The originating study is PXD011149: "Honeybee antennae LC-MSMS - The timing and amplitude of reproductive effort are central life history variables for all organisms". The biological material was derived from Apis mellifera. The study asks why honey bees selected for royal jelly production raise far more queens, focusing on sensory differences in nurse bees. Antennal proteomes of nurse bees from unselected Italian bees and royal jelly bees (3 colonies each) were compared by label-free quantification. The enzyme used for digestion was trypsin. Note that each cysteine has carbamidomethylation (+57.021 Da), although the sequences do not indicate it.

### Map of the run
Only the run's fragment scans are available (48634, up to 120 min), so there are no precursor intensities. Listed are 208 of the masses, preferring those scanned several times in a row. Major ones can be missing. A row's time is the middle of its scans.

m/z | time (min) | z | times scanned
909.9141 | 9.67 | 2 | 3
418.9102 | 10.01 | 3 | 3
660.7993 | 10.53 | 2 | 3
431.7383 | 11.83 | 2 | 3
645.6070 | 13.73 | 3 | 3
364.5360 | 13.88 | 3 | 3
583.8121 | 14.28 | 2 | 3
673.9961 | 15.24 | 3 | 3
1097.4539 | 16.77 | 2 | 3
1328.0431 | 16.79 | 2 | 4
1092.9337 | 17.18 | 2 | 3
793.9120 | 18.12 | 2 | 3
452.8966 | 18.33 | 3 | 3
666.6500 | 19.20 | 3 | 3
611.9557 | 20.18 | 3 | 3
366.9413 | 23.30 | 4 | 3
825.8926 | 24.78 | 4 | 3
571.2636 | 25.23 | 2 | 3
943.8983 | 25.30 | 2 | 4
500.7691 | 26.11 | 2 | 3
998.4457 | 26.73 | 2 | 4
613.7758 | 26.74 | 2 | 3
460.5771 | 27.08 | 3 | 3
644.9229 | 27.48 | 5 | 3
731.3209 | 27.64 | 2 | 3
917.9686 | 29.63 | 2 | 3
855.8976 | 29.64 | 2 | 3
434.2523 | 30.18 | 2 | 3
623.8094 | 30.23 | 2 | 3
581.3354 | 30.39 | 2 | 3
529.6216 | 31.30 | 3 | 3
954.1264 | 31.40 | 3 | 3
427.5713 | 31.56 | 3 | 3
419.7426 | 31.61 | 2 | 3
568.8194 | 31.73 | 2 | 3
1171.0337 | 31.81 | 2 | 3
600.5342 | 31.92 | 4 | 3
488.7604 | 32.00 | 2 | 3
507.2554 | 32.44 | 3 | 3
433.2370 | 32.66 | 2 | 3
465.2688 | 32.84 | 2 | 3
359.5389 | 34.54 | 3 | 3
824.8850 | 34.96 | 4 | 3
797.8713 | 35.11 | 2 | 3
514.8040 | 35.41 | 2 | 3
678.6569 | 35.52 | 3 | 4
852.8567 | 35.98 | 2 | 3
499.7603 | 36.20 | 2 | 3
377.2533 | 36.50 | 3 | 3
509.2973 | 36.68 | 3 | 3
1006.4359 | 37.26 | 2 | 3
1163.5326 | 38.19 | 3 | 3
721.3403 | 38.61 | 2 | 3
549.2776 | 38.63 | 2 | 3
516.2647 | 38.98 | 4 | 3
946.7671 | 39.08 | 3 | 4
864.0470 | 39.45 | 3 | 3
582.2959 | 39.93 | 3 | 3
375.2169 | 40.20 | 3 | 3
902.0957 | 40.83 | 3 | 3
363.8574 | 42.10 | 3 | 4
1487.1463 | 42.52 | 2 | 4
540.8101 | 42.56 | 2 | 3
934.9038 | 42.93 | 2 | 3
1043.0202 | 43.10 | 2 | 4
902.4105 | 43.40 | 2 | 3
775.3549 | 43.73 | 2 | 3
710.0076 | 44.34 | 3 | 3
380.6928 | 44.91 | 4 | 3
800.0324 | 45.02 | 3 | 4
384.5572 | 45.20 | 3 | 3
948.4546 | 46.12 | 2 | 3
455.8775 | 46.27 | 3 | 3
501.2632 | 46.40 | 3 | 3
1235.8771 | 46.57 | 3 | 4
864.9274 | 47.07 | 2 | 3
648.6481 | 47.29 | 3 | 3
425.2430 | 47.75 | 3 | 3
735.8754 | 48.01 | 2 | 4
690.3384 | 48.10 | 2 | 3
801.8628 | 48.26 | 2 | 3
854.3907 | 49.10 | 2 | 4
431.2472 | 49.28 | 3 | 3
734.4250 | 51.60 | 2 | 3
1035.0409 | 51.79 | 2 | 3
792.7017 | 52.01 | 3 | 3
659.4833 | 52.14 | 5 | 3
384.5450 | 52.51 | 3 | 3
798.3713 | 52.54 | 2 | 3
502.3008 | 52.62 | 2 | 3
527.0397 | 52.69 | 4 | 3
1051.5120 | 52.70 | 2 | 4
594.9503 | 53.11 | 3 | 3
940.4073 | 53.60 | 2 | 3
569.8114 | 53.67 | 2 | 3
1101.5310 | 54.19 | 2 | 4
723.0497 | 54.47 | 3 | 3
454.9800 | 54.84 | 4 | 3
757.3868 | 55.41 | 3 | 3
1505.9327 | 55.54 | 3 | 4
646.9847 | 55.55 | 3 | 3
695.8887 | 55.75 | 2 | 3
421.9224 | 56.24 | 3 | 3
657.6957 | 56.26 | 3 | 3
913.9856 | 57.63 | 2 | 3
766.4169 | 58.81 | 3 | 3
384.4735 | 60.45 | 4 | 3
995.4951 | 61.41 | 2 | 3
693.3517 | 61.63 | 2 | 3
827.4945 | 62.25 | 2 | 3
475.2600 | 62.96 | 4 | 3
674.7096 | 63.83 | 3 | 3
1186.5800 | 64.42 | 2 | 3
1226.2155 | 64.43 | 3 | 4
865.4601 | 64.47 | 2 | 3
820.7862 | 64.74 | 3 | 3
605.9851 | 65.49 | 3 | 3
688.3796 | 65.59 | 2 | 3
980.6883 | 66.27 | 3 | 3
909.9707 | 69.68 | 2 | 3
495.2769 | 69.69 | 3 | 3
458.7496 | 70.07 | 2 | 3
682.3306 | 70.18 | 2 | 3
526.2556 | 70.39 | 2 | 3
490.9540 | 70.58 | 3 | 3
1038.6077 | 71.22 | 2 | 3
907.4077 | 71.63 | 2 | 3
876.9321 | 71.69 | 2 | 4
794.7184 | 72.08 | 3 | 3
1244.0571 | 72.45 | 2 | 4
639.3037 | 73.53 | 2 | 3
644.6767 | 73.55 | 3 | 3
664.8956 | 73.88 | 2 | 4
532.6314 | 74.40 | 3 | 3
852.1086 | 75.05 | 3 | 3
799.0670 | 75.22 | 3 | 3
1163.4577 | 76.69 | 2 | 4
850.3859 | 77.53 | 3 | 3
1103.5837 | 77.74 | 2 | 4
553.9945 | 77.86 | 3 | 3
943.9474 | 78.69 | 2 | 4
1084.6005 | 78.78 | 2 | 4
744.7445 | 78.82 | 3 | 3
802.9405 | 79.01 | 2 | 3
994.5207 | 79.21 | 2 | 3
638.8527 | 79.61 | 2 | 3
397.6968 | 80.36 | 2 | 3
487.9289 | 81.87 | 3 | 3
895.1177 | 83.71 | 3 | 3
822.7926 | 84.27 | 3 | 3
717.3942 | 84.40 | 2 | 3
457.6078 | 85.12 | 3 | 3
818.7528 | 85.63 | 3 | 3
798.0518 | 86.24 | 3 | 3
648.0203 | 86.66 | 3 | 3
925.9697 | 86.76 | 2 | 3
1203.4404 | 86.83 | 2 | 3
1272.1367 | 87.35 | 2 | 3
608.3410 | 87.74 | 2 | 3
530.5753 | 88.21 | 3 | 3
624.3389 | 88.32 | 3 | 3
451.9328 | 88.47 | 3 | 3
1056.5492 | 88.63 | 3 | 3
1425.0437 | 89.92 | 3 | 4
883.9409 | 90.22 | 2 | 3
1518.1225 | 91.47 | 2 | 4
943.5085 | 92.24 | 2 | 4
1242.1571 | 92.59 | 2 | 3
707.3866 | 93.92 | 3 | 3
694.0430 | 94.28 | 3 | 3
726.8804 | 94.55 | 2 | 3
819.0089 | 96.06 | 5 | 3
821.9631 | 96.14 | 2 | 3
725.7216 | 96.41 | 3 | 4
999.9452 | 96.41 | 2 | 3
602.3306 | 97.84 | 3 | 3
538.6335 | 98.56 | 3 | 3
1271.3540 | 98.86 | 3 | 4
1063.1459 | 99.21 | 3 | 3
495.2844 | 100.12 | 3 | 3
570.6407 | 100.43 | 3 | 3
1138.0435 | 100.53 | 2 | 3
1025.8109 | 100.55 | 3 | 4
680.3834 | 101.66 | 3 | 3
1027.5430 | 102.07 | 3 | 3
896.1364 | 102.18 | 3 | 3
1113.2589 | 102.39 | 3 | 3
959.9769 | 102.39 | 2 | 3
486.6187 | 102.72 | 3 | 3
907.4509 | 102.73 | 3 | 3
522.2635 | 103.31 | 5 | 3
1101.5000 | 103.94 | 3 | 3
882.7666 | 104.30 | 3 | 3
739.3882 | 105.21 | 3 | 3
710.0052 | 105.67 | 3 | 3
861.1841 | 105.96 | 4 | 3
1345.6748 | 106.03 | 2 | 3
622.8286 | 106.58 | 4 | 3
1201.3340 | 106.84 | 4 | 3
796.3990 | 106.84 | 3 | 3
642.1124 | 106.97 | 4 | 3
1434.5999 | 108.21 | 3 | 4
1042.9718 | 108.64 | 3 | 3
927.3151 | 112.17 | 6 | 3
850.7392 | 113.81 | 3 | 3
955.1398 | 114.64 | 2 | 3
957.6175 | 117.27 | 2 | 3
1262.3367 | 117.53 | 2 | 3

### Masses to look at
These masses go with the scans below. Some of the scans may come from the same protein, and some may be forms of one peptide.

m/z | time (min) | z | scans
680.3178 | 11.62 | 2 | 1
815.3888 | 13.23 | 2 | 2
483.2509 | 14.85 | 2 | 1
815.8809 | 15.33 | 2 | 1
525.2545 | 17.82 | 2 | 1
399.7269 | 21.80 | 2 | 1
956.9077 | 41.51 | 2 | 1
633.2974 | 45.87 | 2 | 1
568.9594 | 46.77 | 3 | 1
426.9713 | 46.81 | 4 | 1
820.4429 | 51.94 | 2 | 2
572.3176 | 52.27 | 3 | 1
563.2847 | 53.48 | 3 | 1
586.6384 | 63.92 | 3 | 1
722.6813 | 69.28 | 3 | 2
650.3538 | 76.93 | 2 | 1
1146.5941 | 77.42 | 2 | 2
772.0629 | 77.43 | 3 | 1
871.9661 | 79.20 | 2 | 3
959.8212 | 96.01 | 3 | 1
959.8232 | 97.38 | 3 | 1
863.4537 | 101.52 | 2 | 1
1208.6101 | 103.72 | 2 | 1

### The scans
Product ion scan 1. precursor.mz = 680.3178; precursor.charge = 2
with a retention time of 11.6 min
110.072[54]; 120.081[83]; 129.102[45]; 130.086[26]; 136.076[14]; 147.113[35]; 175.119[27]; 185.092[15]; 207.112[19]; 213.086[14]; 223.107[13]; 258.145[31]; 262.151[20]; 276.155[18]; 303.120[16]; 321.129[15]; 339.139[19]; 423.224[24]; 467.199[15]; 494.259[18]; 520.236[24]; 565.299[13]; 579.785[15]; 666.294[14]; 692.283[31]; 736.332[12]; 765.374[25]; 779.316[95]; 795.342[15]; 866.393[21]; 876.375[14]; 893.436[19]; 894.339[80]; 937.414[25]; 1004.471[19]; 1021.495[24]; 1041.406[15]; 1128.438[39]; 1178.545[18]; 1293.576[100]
Candidates, best first:
- NSHQQAEAAFEK: 0.99
Source protein: glutamate synthase (NADH) (LOC413372, A0A7M7L285)
Fragment ions:
| m/z | ion |
|---|---|
| 120.081 | imm F |
| 110.072 | imm H |
| 129.102 | y1-H2O |
| 147.113 | y1 |
| 258.145 | y2-H2O |
| 130.086 | y1-NH3 |
| 765.374 | y7 |
| 937.414 | b9 |
| 1021.495 | y9 |
| 423.224 | y3 |
| 893.436 | y8 |
| 339.139 | b3 |
| 1004.471 | y9-NH3 |
| 494.259 | y4 |
| 276.155 | y2 |
| 467.199 | b4 |
| 579.785 | y10(2+) |
| 321.129 | b3-H2O |
| 795.342 | b7 |
| 666.294 | b6 |
| 565.299 | y5 |

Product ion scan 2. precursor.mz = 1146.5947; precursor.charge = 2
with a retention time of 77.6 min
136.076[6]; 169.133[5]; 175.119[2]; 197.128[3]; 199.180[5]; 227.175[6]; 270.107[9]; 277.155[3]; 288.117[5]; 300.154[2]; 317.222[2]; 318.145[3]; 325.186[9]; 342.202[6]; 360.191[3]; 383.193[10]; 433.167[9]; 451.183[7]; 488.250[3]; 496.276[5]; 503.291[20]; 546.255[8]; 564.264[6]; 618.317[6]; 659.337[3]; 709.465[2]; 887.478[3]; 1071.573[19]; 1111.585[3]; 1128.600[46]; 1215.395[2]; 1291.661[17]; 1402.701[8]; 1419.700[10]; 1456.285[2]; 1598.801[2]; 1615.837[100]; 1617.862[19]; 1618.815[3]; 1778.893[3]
Candidates, best first:
- IIDATYPVQYGPSGLVDTLNR: 0.99
Source protein: glutamate synthase (NADH) (LOC413372, A0A7M7L285)
Fragment ions:
| m/z | ion |
|---|---|
| 1615.837 | y15 |
| 1128.600 | y11 |
| 503.291 | y4 |
| 1071.573 | y10 |
| 1291.661 | y12 |
| 1419.700 | y13 |
| 270.107 | internal DAT-H2O |
| 325.186 | internal PVQ |
| 1402.701 | y13-NH3 |
| 451.183 | internal DATY |
| 342.202 | b3 |
| 618.317 | y5 |
| 227.175 | b2 |
| 136.076 | imm Y |
| 169.133 | internal PV-CO |
| 496.276 | b5-H2O |
| 288.117 | internal DAT |
| 199.180 | a2 |
| 1111.585 | y11-NH3 |
| 318.145 | internal YGP |
| 488.250 | internal YPVQ |
| 197.128 | internal PV |
| 1778.893 | y16 |
| 360.191 | internal YPV |
| 659.337 | b6-H2O |
| 887.478 | y8 |
| 1598.801 | y15-NH3 |
| 300.154 | internal IDA |
| 175.119 | y1 |

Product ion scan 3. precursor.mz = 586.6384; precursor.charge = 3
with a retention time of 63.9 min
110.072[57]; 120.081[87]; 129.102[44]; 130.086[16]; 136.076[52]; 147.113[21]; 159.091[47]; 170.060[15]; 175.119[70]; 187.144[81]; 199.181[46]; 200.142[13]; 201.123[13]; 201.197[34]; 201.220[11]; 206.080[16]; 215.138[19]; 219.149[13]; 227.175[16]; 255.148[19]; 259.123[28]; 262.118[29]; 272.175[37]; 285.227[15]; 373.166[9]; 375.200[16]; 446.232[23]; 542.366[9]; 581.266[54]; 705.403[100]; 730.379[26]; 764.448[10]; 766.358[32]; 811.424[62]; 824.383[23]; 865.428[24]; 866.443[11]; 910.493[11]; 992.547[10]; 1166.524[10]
Candidates, best first:
- ILMVHGILDNAGSFDR: 0.90
Source protein: Serine hydrolase-like protein 2 isoform X1 (LOC100576770, A0A7M7GXG8)
Fragment ions:
| m/z | ion |
|---|---|
| 120.081 | imm F |
| 175.119 | y1 |
| 110.072 | imm H |
| 581.266 | y5 |
| 199.181 | a2 |
| 227.175 | b2 |
| 764.448 | b7 |
| 992.547 | b9 |

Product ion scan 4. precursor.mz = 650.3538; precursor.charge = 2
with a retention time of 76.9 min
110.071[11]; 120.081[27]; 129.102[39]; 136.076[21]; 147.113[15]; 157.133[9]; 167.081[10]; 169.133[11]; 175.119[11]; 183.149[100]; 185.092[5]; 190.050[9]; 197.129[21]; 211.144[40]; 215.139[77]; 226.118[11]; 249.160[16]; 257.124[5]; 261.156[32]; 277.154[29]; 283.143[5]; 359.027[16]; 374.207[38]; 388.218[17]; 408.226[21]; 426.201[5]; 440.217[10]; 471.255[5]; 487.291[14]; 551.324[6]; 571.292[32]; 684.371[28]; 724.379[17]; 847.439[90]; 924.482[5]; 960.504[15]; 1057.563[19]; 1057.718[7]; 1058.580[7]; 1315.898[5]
Candidates, best first:
- EIPIYLYFNK: 0.99
Source protein: Sidoreflexin (LOC550915, A0A7M7RA87)
Fragment ions:
| m/z | ion |
|---|---|
| 183.149 | internal IP-CO |
| 847.439 | y6 |
| 215.139 | a2 |
| 211.144 | internal IP |
| 129.102 | y1-H2O |
| 374.207 | internal PIY |
| 261.156 | y2 |
| 571.292 | y4 |
| 277.154 | internal IY |
| 684.371 | y5 |
| 120.081 | imm F |
| 136.076 | imm Y |
| 408.226 | y3 |
| 1057.563 | y8 |
| 249.160 | internal IY-CO |
| 960.504 | y7 |
| 147.113 | y1 |
| 487.291 | internal IPIY |
| 440.217 | internal YLY |

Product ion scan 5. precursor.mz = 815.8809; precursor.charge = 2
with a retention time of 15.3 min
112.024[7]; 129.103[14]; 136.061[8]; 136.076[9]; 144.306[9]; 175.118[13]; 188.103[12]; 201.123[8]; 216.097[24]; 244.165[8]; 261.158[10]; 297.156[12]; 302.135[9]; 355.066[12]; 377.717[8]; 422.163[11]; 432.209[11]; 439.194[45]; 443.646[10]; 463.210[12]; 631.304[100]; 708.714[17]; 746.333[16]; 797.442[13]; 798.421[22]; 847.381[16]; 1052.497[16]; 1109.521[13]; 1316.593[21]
Candidates, best first:
- NTVTDGPVTDPASN[+0.9840]NK: 0.75
- NTVTDGPVTDPASNN[+0.9840]K: 0.10
The doubt is over which residue is modified.
Source protein: Adenosylhomocysteinase (LOC551762, A0A7M7SQM8)
Fragment ions (top candidate):
| m/z | ion |
|---|---|
| 631.304 | y6 |
| 216.097 | b2 |
| 1316.593 | y13 |
| 746.333 | y7 |
| 847.381 | y8 |
| 129.103 | y1-H2O |
| 463.210 | y4 |
| 188.103 | a2 |
| 297.156 | b3-H2O |
| 261.158 | y2 |
| 201.123 | internal TV |

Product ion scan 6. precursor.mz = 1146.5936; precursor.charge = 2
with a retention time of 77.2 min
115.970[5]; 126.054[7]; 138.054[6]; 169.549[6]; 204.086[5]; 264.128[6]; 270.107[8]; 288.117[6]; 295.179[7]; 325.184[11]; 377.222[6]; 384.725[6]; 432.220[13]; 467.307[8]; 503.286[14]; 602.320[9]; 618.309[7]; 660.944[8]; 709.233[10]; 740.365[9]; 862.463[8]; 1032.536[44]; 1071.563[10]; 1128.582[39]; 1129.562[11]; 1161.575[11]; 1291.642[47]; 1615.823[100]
Same precursor as scan 2 and at about the same time. Shared peaks include scan 2's y4, y5, y10, y11, y12 and y15.
Candidates, best first:
- IIDATYPVQYGPSGLVDTLNR: 0.90
Source protein: glutamate synthase (NADH) (LOC413372, A0A7M7L285)
Fragment ions:
| m/z | ion |
|---|---|
| 1615.823 | y15 |
| 1291.642 | y12 |
| 1128.582 | y11 |
| 503.286 | y4 |
| 325.184 | internal PVQ |
| 1071.563 | y10 |
| 618.309 | y5 |
| 288.117 | internal DAT |

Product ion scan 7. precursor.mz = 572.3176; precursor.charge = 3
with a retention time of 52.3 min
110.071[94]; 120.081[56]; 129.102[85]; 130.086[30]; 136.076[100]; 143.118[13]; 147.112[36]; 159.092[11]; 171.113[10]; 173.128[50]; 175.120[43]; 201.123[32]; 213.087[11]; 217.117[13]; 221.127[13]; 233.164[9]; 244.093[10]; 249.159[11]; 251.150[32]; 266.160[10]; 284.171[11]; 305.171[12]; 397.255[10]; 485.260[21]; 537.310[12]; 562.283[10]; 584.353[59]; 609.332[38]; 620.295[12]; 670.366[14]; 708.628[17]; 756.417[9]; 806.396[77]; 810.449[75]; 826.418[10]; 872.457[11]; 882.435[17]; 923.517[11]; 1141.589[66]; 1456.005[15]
Candidates, best first:
- SITTFEILPEPPSKR: 0.90
Source protein: glutamate synthase (NADH) (LOC413372, A0A7M7L285)
Fragment ions:
| m/z | ion |
|---|---|
| 810.449 | y7 |
| 584.353 | y5 |
| 120.081 | imm F |
| 173.128 | a2 |
| 175.120 | y1 |
| 201.123 | b2 |

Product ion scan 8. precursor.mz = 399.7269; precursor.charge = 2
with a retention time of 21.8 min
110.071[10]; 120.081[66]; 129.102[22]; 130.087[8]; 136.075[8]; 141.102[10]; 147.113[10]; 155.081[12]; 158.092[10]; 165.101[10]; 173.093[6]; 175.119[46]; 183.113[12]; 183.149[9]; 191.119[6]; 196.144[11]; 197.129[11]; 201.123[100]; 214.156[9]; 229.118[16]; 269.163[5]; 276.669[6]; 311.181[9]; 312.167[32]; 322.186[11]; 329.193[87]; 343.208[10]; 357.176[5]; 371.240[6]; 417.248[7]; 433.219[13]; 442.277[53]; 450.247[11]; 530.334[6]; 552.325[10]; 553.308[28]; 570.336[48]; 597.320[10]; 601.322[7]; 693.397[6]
Candidates, best first:
- DLQIPGR: 0.98
Source protein: glutamate synthase (NADH) (LOC413372, A0A7M7L285)
Fragment ions:
| m/z | ion |
|---|---|
| 201.123 | a2 |
| 329.193 | y3 |
| 442.277 | y4 |
| 570.336 | y5 |
| 175.119 | y1 |
| 312.167 | y3-NH3 |
| 553.308 | y5-NH3 |
| 229.118 | b2 |
| 155.081 | internal PG |
| 158.092 | y1-NH3 |
| 311.181 | y3-H2O |
| 357.176 | b3 |

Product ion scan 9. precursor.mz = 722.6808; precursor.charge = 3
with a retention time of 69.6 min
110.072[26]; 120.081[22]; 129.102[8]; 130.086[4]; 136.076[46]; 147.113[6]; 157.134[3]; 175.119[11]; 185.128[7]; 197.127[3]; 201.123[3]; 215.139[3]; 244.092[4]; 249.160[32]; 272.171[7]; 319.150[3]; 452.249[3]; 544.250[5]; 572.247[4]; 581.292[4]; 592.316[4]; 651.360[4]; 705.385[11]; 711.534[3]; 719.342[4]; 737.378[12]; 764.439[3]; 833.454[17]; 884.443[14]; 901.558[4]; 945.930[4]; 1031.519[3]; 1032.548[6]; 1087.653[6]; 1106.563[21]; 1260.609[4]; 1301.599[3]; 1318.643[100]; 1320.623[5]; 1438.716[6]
Candidates, best first:
- LYESAFHPDTGDLQNVFGR: 0.90
Source protein: Sidoreflexin (LOC550915, A0A7M7RA87)
Fragment ions:
| m/z | ion |
|---|---|
| 1318.643 | y12 |
| 136.076 | imm Y |
| 249.160 | a2 |
| 110.072 | imm H |
| 120.081 | imm F |
| 1106.563 | y10 |
| 833.454 | y7 |
| 175.119 | y1 |
| 719.342 | y13-H2O(2+) |
| 592.316 | y5 |
| 1301.599 | y12-NH3 |

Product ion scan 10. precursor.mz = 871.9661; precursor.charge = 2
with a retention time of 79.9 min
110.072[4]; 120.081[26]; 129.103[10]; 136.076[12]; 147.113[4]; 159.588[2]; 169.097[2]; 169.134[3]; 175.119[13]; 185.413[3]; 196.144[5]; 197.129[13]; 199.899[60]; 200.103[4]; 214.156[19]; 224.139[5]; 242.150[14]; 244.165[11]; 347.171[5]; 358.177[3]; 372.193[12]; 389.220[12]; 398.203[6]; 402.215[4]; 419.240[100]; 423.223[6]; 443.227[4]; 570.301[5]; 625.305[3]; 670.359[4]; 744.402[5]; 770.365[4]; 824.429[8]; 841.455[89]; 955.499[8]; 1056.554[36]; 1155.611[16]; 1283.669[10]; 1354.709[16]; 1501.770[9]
Candidates, best first:
- QLFAQVTNPPIDPFR: 0.99
Source protein: glutamate synthase (NADH) (LOC413372, A0A7M7L285)
Fragment ions:
| m/z | ion |
|---|---|
| 419.240 | y3 |
| 841.455 | y7 |
| 1056.554 | y9 |
| 120.081 | imm F |
| 214.156 | a2 |
| 1354.709 | y12 |
| 1155.611 | y10 |
| 242.150 | b2 |
| 175.119 | y1 |
| 372.193 | b3-NH3 |
| 389.220 | b3 |
| 1283.669 | y11 |
| 1501.770 | y13 |
| 955.499 | y8 |
| 824.429 | y7-NH3 |
| 423.223 | internal PPID |
| 744.402 | y6 |
| 570.301 | b5-H2O |
| 224.139 | b2-H2O |
| 347.171 | internal FAQ |
| 402.215 | y3-NH3 |
| 443.227 | b4-NH3 |
| 200.103 | internal AQ |
| 670.359 | b6-NH3 |

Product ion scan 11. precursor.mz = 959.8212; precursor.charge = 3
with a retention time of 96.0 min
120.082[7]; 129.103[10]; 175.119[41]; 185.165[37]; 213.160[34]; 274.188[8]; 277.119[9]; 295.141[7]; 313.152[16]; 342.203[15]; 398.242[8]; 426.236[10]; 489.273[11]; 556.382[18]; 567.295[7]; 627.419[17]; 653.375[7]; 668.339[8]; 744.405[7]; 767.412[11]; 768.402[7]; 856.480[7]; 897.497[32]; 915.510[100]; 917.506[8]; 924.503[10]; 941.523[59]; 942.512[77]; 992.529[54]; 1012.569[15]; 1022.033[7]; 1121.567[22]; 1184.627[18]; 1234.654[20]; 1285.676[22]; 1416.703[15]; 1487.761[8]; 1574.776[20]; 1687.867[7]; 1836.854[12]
Candidates, best first:
- IVMSMLCPIGPESNILEPNELQVHR isolated at M+1: 0.50
- IVMSMLCPIGPESN[+0.9840]ILEPNELQVHR: 0.10
The 1 Da shift has two readings: isotope or deamidation.
Source protein: glutamate synthase (NADH) (LOC413372, A0A7M7L285), if the peptide is right
Fragment ions (top candidate):
| m/z | ion |
|---|---|
| 992.529 | y8 |
| 175.119 | y1 |
| 185.165 | a2 |
| 213.160 | b2 |
| 1121.567 | y9 |
| 1234.654 | y10 |

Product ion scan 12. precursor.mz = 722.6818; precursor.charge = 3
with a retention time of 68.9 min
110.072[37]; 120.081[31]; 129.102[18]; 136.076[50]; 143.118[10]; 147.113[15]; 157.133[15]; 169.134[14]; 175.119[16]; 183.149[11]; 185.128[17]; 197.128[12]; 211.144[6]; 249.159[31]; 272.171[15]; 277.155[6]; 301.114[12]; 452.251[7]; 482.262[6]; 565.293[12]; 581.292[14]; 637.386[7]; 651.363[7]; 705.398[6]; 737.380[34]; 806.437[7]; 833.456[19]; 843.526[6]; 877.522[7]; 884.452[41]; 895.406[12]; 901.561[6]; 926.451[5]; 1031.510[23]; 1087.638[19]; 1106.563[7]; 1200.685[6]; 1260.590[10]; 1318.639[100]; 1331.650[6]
Same precursor as scan 9. Shared peaks include scan 9's y1, y7, y10 and y12.
Candidates, best first:
- LYESAFHPDTGDLQNVFGR: 0.90
Source protein: Sidoreflexin (LOC550915, A0A7M7RA87)
Fragment ions:
| m/z | ion |
|---|---|
| 1318.639 | y12 |
| 136.076 | imm Y |
| 110.072 | imm H |
| 249.159 | a2 |
| 120.081 | imm F |
| 833.456 | y7 |
| 175.119 | y1 |
| 1106.563 | y10 |
| 277.155 | b2 |

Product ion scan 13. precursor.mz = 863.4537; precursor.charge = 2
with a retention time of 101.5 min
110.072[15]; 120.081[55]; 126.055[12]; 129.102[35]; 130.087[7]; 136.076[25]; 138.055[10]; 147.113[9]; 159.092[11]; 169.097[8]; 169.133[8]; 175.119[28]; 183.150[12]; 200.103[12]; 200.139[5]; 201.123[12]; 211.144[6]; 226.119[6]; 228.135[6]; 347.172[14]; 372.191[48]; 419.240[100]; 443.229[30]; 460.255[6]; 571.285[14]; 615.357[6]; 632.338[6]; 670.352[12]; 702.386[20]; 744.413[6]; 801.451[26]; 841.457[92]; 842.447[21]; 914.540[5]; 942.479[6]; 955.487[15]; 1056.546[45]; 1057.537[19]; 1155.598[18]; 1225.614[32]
Relative to scan 10, the neutral mass is about 17.02 Da lighter. Shared peaks include scan 10's y1, y3, y6, y7, y8, y9 and y10. Shifted by that mass: scan 10's b3 to 372.191.
Candidates, best first:
- [-17.0265]-QLFAQVTNPPIDPFR: 0.99
Source protein: glutamate synthase (NADH) (LOC413372, A0A7M7L285)
Fragment ions:
| m/z | ion |
|---|---|
| 419.240 | y3 |
| 841.457 | y7 |
| 120.081 | imm F |
| 372.191 | b3 |
| 1056.546 | y9 |
| 443.229 | b4 |
| 175.119 | y1 |
| 1155.598 | y10 |
| 955.487 | y8 |
| 571.285 | b5 |
| 347.172 | internal FAQ |
| 183.150 | internal PI-CO |
| 200.103 | internal AQ |
| 201.123 | internal VT |
| 670.352 | b6 |
| 744.413 | y6 |
| 460.255 | internal LFAQ |
| 211.144 | internal PI |
| 228.135 | internal QV |
| 200.139 | internal QV-CO |

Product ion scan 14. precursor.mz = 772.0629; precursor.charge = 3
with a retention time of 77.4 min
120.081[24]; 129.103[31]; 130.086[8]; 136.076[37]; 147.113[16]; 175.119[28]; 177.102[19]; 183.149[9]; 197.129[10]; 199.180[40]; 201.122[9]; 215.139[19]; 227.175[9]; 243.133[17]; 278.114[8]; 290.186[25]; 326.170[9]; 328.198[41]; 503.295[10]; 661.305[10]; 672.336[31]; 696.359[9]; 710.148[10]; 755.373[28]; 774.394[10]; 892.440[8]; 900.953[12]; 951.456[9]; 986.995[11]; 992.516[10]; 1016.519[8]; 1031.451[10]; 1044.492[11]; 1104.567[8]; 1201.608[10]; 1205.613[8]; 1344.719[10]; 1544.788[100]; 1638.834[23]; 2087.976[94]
Candidates, best first:
- IIDATYPVQYGPSGLVDTLNR + a sodium ion in place of a proton (+21.982 Da) (site open): 0.25
Source protein: glutamate synthase (NADH) (LOC413372, A0A7M7L285), if the peptide is right
Fragment ions:
| m/z | ion |
|---|---|
| 2087.976 | y19 |
| 199.180 | a2 |
| 136.076 | imm Y |
| 175.119 | y1 |
| 900.953 | y16(2+) |
| 1044.492 | y19(2+) |
| 986.995 | y18(2+) |
| 774.394 | b7 |
| 503.295 | y4 |
| 227.175 | b2 |
| 951.456 | y17(2+) |
| 892.440 | y8-NH3 |

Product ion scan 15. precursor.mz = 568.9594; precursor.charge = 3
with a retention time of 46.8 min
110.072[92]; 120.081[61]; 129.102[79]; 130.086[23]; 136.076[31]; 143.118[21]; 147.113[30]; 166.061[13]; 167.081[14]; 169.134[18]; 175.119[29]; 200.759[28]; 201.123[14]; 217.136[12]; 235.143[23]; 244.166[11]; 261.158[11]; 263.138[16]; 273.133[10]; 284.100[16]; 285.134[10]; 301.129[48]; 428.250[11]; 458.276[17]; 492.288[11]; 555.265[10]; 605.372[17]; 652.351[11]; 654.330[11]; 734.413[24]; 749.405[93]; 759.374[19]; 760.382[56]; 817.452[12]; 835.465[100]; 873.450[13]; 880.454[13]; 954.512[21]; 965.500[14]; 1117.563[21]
Candidates, best first:
- QMVVDVFHPGHPSVR: 0.90
Source protein: 40S ribosomal protein S24 (LOC408799, A0A7M7R585)
Fragment ions:
| m/z | ion |
|---|---|
| 749.405 | y7 |
| 110.072 | imm H |
| 120.081 | imm F |
| 175.119 | y1 |
| 458.276 | y4 |
| 652.351 | y6 |
| 654.330 | b6-H2O |
| 555.265 | b5-H2O |

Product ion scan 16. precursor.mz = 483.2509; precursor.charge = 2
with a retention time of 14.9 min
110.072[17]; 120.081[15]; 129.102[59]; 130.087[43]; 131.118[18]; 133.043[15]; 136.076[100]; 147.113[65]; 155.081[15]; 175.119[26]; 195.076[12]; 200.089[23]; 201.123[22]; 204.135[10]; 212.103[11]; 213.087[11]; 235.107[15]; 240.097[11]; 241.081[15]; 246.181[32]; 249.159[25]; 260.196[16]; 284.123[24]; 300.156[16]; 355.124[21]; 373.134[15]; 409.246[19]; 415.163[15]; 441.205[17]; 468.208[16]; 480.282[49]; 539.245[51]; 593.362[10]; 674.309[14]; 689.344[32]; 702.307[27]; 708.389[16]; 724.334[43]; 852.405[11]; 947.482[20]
Candidates, best first:
- QEDIAYVK: 0.99
Source protein: glutamate synthase (NADH) (LOC413372, A0A7M7L285)
Fragment ions:
| m/z | ion |
|---|---|
| 136.076 | imm Y |
| 147.113 | y1 |
| 129.102 | y1-H2O |
| 539.245 | b5-H2O |
| 480.282 | y4 |
| 130.087 | y1-NH3 |
| 246.181 | y2 |
| 702.307 | b6-H2O |
| 355.124 | b3-H2O |
| 409.246 | y3 |
| 708.389 | y6 |
| 468.208 | b4-H2O |
| 300.156 | internal DIA |
| 235.107 | internal AY |
| 241.081 | b2-NH3 |
| 373.134 | b3 |
| 240.097 | b2-H2O |
| 593.362 | y5 |

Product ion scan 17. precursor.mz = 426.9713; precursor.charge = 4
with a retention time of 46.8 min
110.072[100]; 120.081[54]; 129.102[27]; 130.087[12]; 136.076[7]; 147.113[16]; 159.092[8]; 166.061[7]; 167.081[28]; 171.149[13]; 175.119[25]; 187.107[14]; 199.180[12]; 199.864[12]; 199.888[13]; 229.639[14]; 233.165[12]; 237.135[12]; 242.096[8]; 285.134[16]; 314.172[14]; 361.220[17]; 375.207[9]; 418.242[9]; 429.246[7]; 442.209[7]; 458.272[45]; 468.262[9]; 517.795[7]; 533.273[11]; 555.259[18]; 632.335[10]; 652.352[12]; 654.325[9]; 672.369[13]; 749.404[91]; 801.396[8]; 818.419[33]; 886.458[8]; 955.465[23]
Same neutral mass as scan 15, in a different charge state and at about the same time. Shared peaks include that scan's y1, y4, y6 and y7.
Candidates, best first:
- QMVVDVFHPGHPSVR: 0.90
Source protein: 40S ribosomal protein S24 (LOC408799, A0A7M7R585)
Fragment ions:
| m/z | ion |
|---|---|
| 110.072 | imm H |
| 749.404 | y7 |
| 120.081 | imm F |
| 458.272 | y4 |
| 175.119 | y1 |
| 555.259 | b5-H2O |
| 361.220 | y3 |
| 285.134 | internal FH |
| 187.107 | internal SV |
| 314.172 | internal VVD |
| 229.639 | y4(2+) |
| 652.352 | y6 |
| 654.325 | b6-H2O |
| 375.207 | y7(2+) |
| 886.458 | y8 |
| 801.396 | b7-H2O |
| 242.096 | b2-H2O |

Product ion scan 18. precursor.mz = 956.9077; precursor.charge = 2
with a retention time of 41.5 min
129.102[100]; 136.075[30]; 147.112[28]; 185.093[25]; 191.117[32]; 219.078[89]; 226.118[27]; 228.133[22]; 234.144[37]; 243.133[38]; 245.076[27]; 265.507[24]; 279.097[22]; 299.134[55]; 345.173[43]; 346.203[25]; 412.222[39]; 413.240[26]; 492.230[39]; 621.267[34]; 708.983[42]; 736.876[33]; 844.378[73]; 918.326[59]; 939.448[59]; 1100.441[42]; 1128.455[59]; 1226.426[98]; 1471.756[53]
Candidates, best first: no peptide assigned

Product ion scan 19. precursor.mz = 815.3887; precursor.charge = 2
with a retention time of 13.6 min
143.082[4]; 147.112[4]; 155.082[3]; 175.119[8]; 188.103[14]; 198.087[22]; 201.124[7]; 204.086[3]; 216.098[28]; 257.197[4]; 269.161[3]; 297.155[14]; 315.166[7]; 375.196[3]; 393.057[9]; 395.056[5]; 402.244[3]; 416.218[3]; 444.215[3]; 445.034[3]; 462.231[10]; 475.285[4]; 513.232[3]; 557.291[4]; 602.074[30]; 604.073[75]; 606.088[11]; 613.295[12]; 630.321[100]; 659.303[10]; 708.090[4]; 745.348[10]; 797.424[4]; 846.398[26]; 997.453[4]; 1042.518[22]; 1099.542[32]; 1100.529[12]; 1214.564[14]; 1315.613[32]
Candidates, best first:
- NTVTDGPVTDPASNNK: 0.99
Source protein: Adenosylhomocysteinase (LOC551762, A0A7M7SQM8)
Fragment ions:
| m/z | ion |
|---|---|
| 630.321 | y6 |
| 1315.613 | y13 |
| 1099.542 | y11 |
| 216.098 | b2 |
| 846.398 | y8 |
| 198.087 | b2-H2O |
| 1042.518 | y10 |
| 297.155 | b3-H2O |
| 188.103 | a2 |
| 1214.564 | y12 |
| 613.295 | y6-NH3 |
| 462.231 | y4 |
| 745.348 | y7 |
| 315.166 | b3 |
| 201.124 | internal TV |
| 147.112 | y1 |
| 375.196 | y3 |
| 155.082 | internal GP |
| 513.232 | b5-H2O |
| 416.218 | b4 |
| 444.215 | y4-H2O |

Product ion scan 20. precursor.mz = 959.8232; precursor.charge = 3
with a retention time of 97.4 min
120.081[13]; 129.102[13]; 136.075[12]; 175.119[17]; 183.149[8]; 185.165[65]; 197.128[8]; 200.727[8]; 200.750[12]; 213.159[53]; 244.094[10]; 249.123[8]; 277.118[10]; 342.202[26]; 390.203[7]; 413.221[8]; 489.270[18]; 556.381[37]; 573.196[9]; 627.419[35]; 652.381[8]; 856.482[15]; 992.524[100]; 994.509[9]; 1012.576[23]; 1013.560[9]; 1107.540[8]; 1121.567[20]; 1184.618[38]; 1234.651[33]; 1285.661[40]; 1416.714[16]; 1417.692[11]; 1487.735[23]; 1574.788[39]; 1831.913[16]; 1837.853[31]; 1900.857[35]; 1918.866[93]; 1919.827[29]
Candidates, best first:
- IVMSMLCPIGPESNILEPNELQVHR isolated at M+1: 0.90
Source protein: glutamate synthase (NADH) (LOC413372, A0A7M7L285)
Fragment ions:
| m/z | ion |
|---|---|
| 992.524 | y8 |
| 185.165 | a2 |
| 213.159 | b2 |
| 1234.651 | y10 |
| 1121.567 | y9 |
| 175.119 | y1 |
| 1831.913 | y16 |
| 413.221 | b4-H2O |
| 652.381 | y5 |

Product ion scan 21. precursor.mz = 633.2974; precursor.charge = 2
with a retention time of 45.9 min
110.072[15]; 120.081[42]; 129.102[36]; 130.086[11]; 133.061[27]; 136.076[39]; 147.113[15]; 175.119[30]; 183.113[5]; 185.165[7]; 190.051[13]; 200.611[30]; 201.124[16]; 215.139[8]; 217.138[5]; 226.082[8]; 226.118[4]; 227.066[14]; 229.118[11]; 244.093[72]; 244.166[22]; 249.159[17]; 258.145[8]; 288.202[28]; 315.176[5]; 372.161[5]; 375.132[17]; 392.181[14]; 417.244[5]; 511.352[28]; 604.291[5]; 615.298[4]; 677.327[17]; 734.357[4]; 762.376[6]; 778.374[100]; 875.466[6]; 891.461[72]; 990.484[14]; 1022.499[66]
Candidates, best first:
- DQMITMEELR: 0.99
Source protein: glutamate synthase (NADH) (LOC413372, A0A7M7L285)
Fragment ions:
| m/z | ion |
|---|---|
| 778.374 | y6 |
| 244.093 | b2 |
| 891.461 | y7 |
| 1022.499 | y8 |
| 175.119 | y1 |
| 288.202 | y2 |
| 677.327 | y5 |
| 375.132 | b3 |
| 227.066 | b2-NH3 |
| 215.139 | internal IT |
| 226.082 | b2-H2O |
| 417.244 | y3 |
Likely co-fragmented peptide: IYDLFQQDPK/2 at m/z 633.82, with y1 147.113, y2 244.166, b3 392.181, y6 762.376, y7 875.466, y8 990.484

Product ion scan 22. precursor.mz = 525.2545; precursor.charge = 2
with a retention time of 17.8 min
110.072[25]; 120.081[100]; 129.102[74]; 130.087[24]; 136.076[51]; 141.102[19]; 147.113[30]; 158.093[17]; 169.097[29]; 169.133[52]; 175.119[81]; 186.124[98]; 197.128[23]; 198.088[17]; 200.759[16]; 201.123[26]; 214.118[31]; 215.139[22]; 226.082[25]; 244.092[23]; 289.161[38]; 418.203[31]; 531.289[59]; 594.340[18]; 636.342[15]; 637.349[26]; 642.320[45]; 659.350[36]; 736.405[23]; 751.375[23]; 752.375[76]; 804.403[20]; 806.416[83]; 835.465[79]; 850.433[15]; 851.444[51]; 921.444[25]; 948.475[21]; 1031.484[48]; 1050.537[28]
Candidates, best first:
- QDFQLENR: 0.99
Source protein: glutamate synthase (NADH) (LOC413372, A0A7M7L285)
Fragment ions:
| m/z | ion |
|---|---|
| 120.081 | imm F |
| 806.416 | y6 |
| 175.119 | y1 |
| 531.289 | y4 |
| 642.320 | y5-NH3 |
| 289.161 | y2 |
| 659.350 | y5 |
| 418.203 | y3 |
| 921.444 | y7 |
| 226.082 | b2-H2O |
| 244.092 | b2 |
| 158.093 | y1-NH3 |

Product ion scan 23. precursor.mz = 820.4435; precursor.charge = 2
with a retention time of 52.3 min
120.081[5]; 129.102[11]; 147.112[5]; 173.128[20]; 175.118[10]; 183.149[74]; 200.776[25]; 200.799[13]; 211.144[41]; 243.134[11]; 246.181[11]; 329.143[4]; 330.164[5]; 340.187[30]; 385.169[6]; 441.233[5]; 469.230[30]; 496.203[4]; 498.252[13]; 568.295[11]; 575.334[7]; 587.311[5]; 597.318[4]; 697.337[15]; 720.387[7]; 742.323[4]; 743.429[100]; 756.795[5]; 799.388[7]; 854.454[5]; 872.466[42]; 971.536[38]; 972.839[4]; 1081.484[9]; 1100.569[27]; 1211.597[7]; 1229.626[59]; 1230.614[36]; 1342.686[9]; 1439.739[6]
Candidates, best first:
- SIPIEEVEPASEIVK: 0.99
Source protein: glutamate synthase (NADH) (LOC413372, A0A7M7L285)
Fragment ions:
| m/z | ion |
|---|---|
| 743.429 | y7 |
| 183.149 | internal IP-CO |
| 1229.626 | y11 |
| 872.466 | y8 |
| 211.144 | internal IP |
| 971.536 | y9 |
| 469.230 | internal PIEE |
| 340.187 | internal PIE |
| 1100.569 | y10 |
| 173.128 | a2 |
| 697.337 | internal PIEEVE |
| 498.252 | internal PASEI |
| 246.181 | y2 |
| 568.295 | internal PIEEV |
| 129.102 | y1-H2O |
| 243.134 | internal IE |
| 1342.686 | y12 |
| 1211.597 | y11-H2O |
| 575.334 | y5 |
| 720.387 | y13(2+) |
| 1439.739 | y13 |
| 385.169 | internal EPAS |
| 147.112 | y1 |
| 854.454 | y8-H2O |
| 330.164 | internal SEI |
| 597.318 | internal PASEIV |

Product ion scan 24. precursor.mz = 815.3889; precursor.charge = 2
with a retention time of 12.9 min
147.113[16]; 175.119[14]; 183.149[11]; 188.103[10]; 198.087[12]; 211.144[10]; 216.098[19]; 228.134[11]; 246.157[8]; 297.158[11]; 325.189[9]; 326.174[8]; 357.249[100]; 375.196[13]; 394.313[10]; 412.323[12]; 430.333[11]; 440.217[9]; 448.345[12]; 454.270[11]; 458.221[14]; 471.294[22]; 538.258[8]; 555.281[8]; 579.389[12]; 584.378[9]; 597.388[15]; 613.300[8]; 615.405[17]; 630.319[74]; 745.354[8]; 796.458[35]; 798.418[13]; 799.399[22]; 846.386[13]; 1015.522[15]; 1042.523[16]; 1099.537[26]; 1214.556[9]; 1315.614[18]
Same precursor as scan 19. Shared peaks include that scan's y3, y6, y7, y8, y10, y11, y12 and y13.
Candidates, best first:
- NTVTDGPVTDPASNNK: 0.99
Source protein: Adenosylhomocysteinase (LOC551762, A0A7M7SQM8)
Fragment ions:
| m/z | ion |
|---|---|
| 630.319 | y6 |
| 1099.537 | y11 |
| 216.098 | b2 |
| 1315.614 | y13 |
| 1042.523 | y10 |
| 147.113 | y1 |
| 846.386 | y8 |
| 375.196 | y3 |
| 198.087 | b2-H2O |
| 297.158 | b3-H2O |
| 188.103 | a2 |
| 1214.556 | y12 |
| 745.354 | y7 |
| 613.300 | y6-NH3 |

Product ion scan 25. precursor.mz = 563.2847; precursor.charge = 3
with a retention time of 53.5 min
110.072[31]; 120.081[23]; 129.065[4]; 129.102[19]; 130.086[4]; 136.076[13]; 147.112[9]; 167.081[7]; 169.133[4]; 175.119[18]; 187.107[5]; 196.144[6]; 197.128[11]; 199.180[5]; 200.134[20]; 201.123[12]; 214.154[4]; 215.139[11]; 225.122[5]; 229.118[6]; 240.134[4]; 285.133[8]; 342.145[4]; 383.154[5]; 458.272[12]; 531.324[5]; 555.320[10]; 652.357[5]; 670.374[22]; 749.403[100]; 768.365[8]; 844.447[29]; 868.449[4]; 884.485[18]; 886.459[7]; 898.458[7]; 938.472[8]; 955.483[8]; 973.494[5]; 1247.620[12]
Relative to scan 17, the neutral mass is about 17.02 Da lighter. Recurring here: scan 17's y1, y4, y6, y7 and y8.
Candidates, best first:
- [-17.0265]-QMVVDVFHPGHPSVR: 0.99
Source protein: 40S ribosomal protein S24 (LOC408799, A0A7M7R585)
Fragment ions:
| m/z | ion |
|---|---|
| 749.403 | y7 |
| 110.072 | imm H |
| 120.081 | imm F |
| 175.119 | y1 |
| 458.272 | y4 |
| 1247.620 | y11 |
| 285.133 | internal FH |
| 886.459 | y8 |
| 652.357 | y6 |
| 187.107 | internal SV |
| 342.145 | b3 |
| 868.449 | y8-H2O |

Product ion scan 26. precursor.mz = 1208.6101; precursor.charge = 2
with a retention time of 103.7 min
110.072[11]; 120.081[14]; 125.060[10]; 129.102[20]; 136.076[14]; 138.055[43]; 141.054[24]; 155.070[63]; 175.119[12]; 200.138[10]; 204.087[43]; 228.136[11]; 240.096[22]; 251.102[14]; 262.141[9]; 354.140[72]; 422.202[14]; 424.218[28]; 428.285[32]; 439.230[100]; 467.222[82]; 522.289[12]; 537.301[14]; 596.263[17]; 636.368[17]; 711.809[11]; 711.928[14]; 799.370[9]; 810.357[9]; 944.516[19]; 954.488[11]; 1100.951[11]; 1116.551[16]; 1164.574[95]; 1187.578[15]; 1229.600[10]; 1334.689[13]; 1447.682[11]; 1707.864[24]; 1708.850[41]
Candidates, best first:
- [-17.0265]-QQNIELPEFGHYATGILFLDK: 0.90
Source protein: glutamate synthase (NADH) (LOC413372, A0A7M7L285)
Fragment ions:
| m/z | ion |
|---|---|
| 439.230 | a4 |
| 467.222 | b4 |
| 354.140 | b3 |
| 1707.864 | y15 |
| 240.096 | b2 |
| 129.102 | y1-H2O |
| 596.263 | b5 |
| 136.076 | imm Y |
| 120.081 | imm F |
| 522.289 | y4 |
| 110.072 | imm H |
| 711.809 | b12-NH3(2+) |
| 262.141 | y2 |

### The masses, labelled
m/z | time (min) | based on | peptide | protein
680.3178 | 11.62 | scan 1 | NSHQQAEAAFEK | glutamate synthase (NADH) (A0A7M7L285)
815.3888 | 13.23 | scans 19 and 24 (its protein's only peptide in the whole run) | NTVTDGPVTDPASNNK | Adenosylhomocysteinase (A0A7M7SQM8) (rests on one peptide)
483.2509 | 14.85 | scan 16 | QEDIAYVK | glutamate synthase (NADH) (A0A7M7L285)
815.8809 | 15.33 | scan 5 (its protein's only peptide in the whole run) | NTVTDGPVTDPASN[+0.9840]NK (site uncertain) | Adenosylhomocysteinase (A0A7M7SQM8) (rests on one peptide)
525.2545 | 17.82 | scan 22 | QDFQLENR | glutamate synthase (NADH) (A0A7M7L285)
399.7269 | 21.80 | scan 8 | DLQIPGR | glutamate synthase (NADH) (A0A7M7L285)
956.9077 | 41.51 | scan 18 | no label | -
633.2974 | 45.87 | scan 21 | DQMITMEELR | glutamate synthase (NADH) (A0A7M7L285)
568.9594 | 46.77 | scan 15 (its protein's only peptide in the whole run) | QMVVDVFHPGHPSVR | 40S ribosomal protein S24 (A0A7M7R585) (rests on one peptide)
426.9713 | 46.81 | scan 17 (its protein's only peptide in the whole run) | QMVVDVFHPGHPSVR | 40S ribosomal protein S24 (A0A7M7R585) (rests on one peptide)
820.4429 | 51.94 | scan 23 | SIPIEEVEPASEIVK | glutamate synthase (NADH) (A0A7M7L285)
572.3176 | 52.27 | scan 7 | SITTFEILPEPPSKR | glutamate synthase (NADH) (A0A7M7L285)
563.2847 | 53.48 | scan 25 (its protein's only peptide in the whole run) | [-17.0265]-QMVVDVFHPGHPSVR | 40S ribosomal protein S24 (A0A7M7R585) (rests on one peptide)
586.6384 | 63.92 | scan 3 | ILMVHGILDNAGSFDR | Serine hydrolase-like protein 2 isoform X1 (A0A7M7GXG8)
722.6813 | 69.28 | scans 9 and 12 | LYESAFHPDTGDLQNVFGR | Sidoreflexin (A0A7M7RA87)
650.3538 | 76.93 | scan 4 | EIPIYLYFNK | Sidoreflexin (A0A7M7RA87)
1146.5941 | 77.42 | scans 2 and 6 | IIDATYPVQYGPSGLVDTLNR | glutamate synthase (NADH) (A0A7M7L285)
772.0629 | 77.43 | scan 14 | IIDATYPVQYGPSGLVDTLNR + a sodium ion in place of a proton (+21.982 Da) (site open) (only a guess) | glutamate synthase (NADH) (A0A7M7L285), if the peptide is right
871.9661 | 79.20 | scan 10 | QLFAQVTNPPIDPFR | glutamate synthase (NADH) (A0A7M7L285)
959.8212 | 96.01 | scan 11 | IVMSMLCPIGPESNILEPNELQVHR isolated at M+1 (uncertain) | glutamate synthase (NADH) (A0A7M7L285), if the peptide is right
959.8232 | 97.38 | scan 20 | IVMSMLCPIGPESNILEPNELQVHR isolated at M+1 | glutamate synthase (NADH) (A0A7M7L285)
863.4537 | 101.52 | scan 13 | [-17.0265]-QLFAQVTNPPIDPFR | glutamate synthase (NADH) (A0A7M7L285)
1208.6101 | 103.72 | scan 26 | [-17.0265]-QQNIELPEFGHYATGILFLDK | glutamate synthase (NADH) (A0A7M7L285)

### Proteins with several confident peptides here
- Scans 1, 2, 6, 7, 8, 10, 13, 16, 20, 21, 22, 23 and 26: 11 peptides of glutamate synthase (NADH) (LOC413372, A0A7M7L285). These scans cover residues 86-118, 444-453, 551-565, 568-592, 620-640, 895-909, 1265-1272, 1481-1488, 1815-1821 and 1881-1895 of its 2067 residues. Scans 11 and 14 may belong here too.
- Scans 4, 9 and 12: 2 peptides of Sidoreflexin (LOC550915, A0A7M7RA87). These scans cover residues 71-89 and 315-324 of its 326 residues.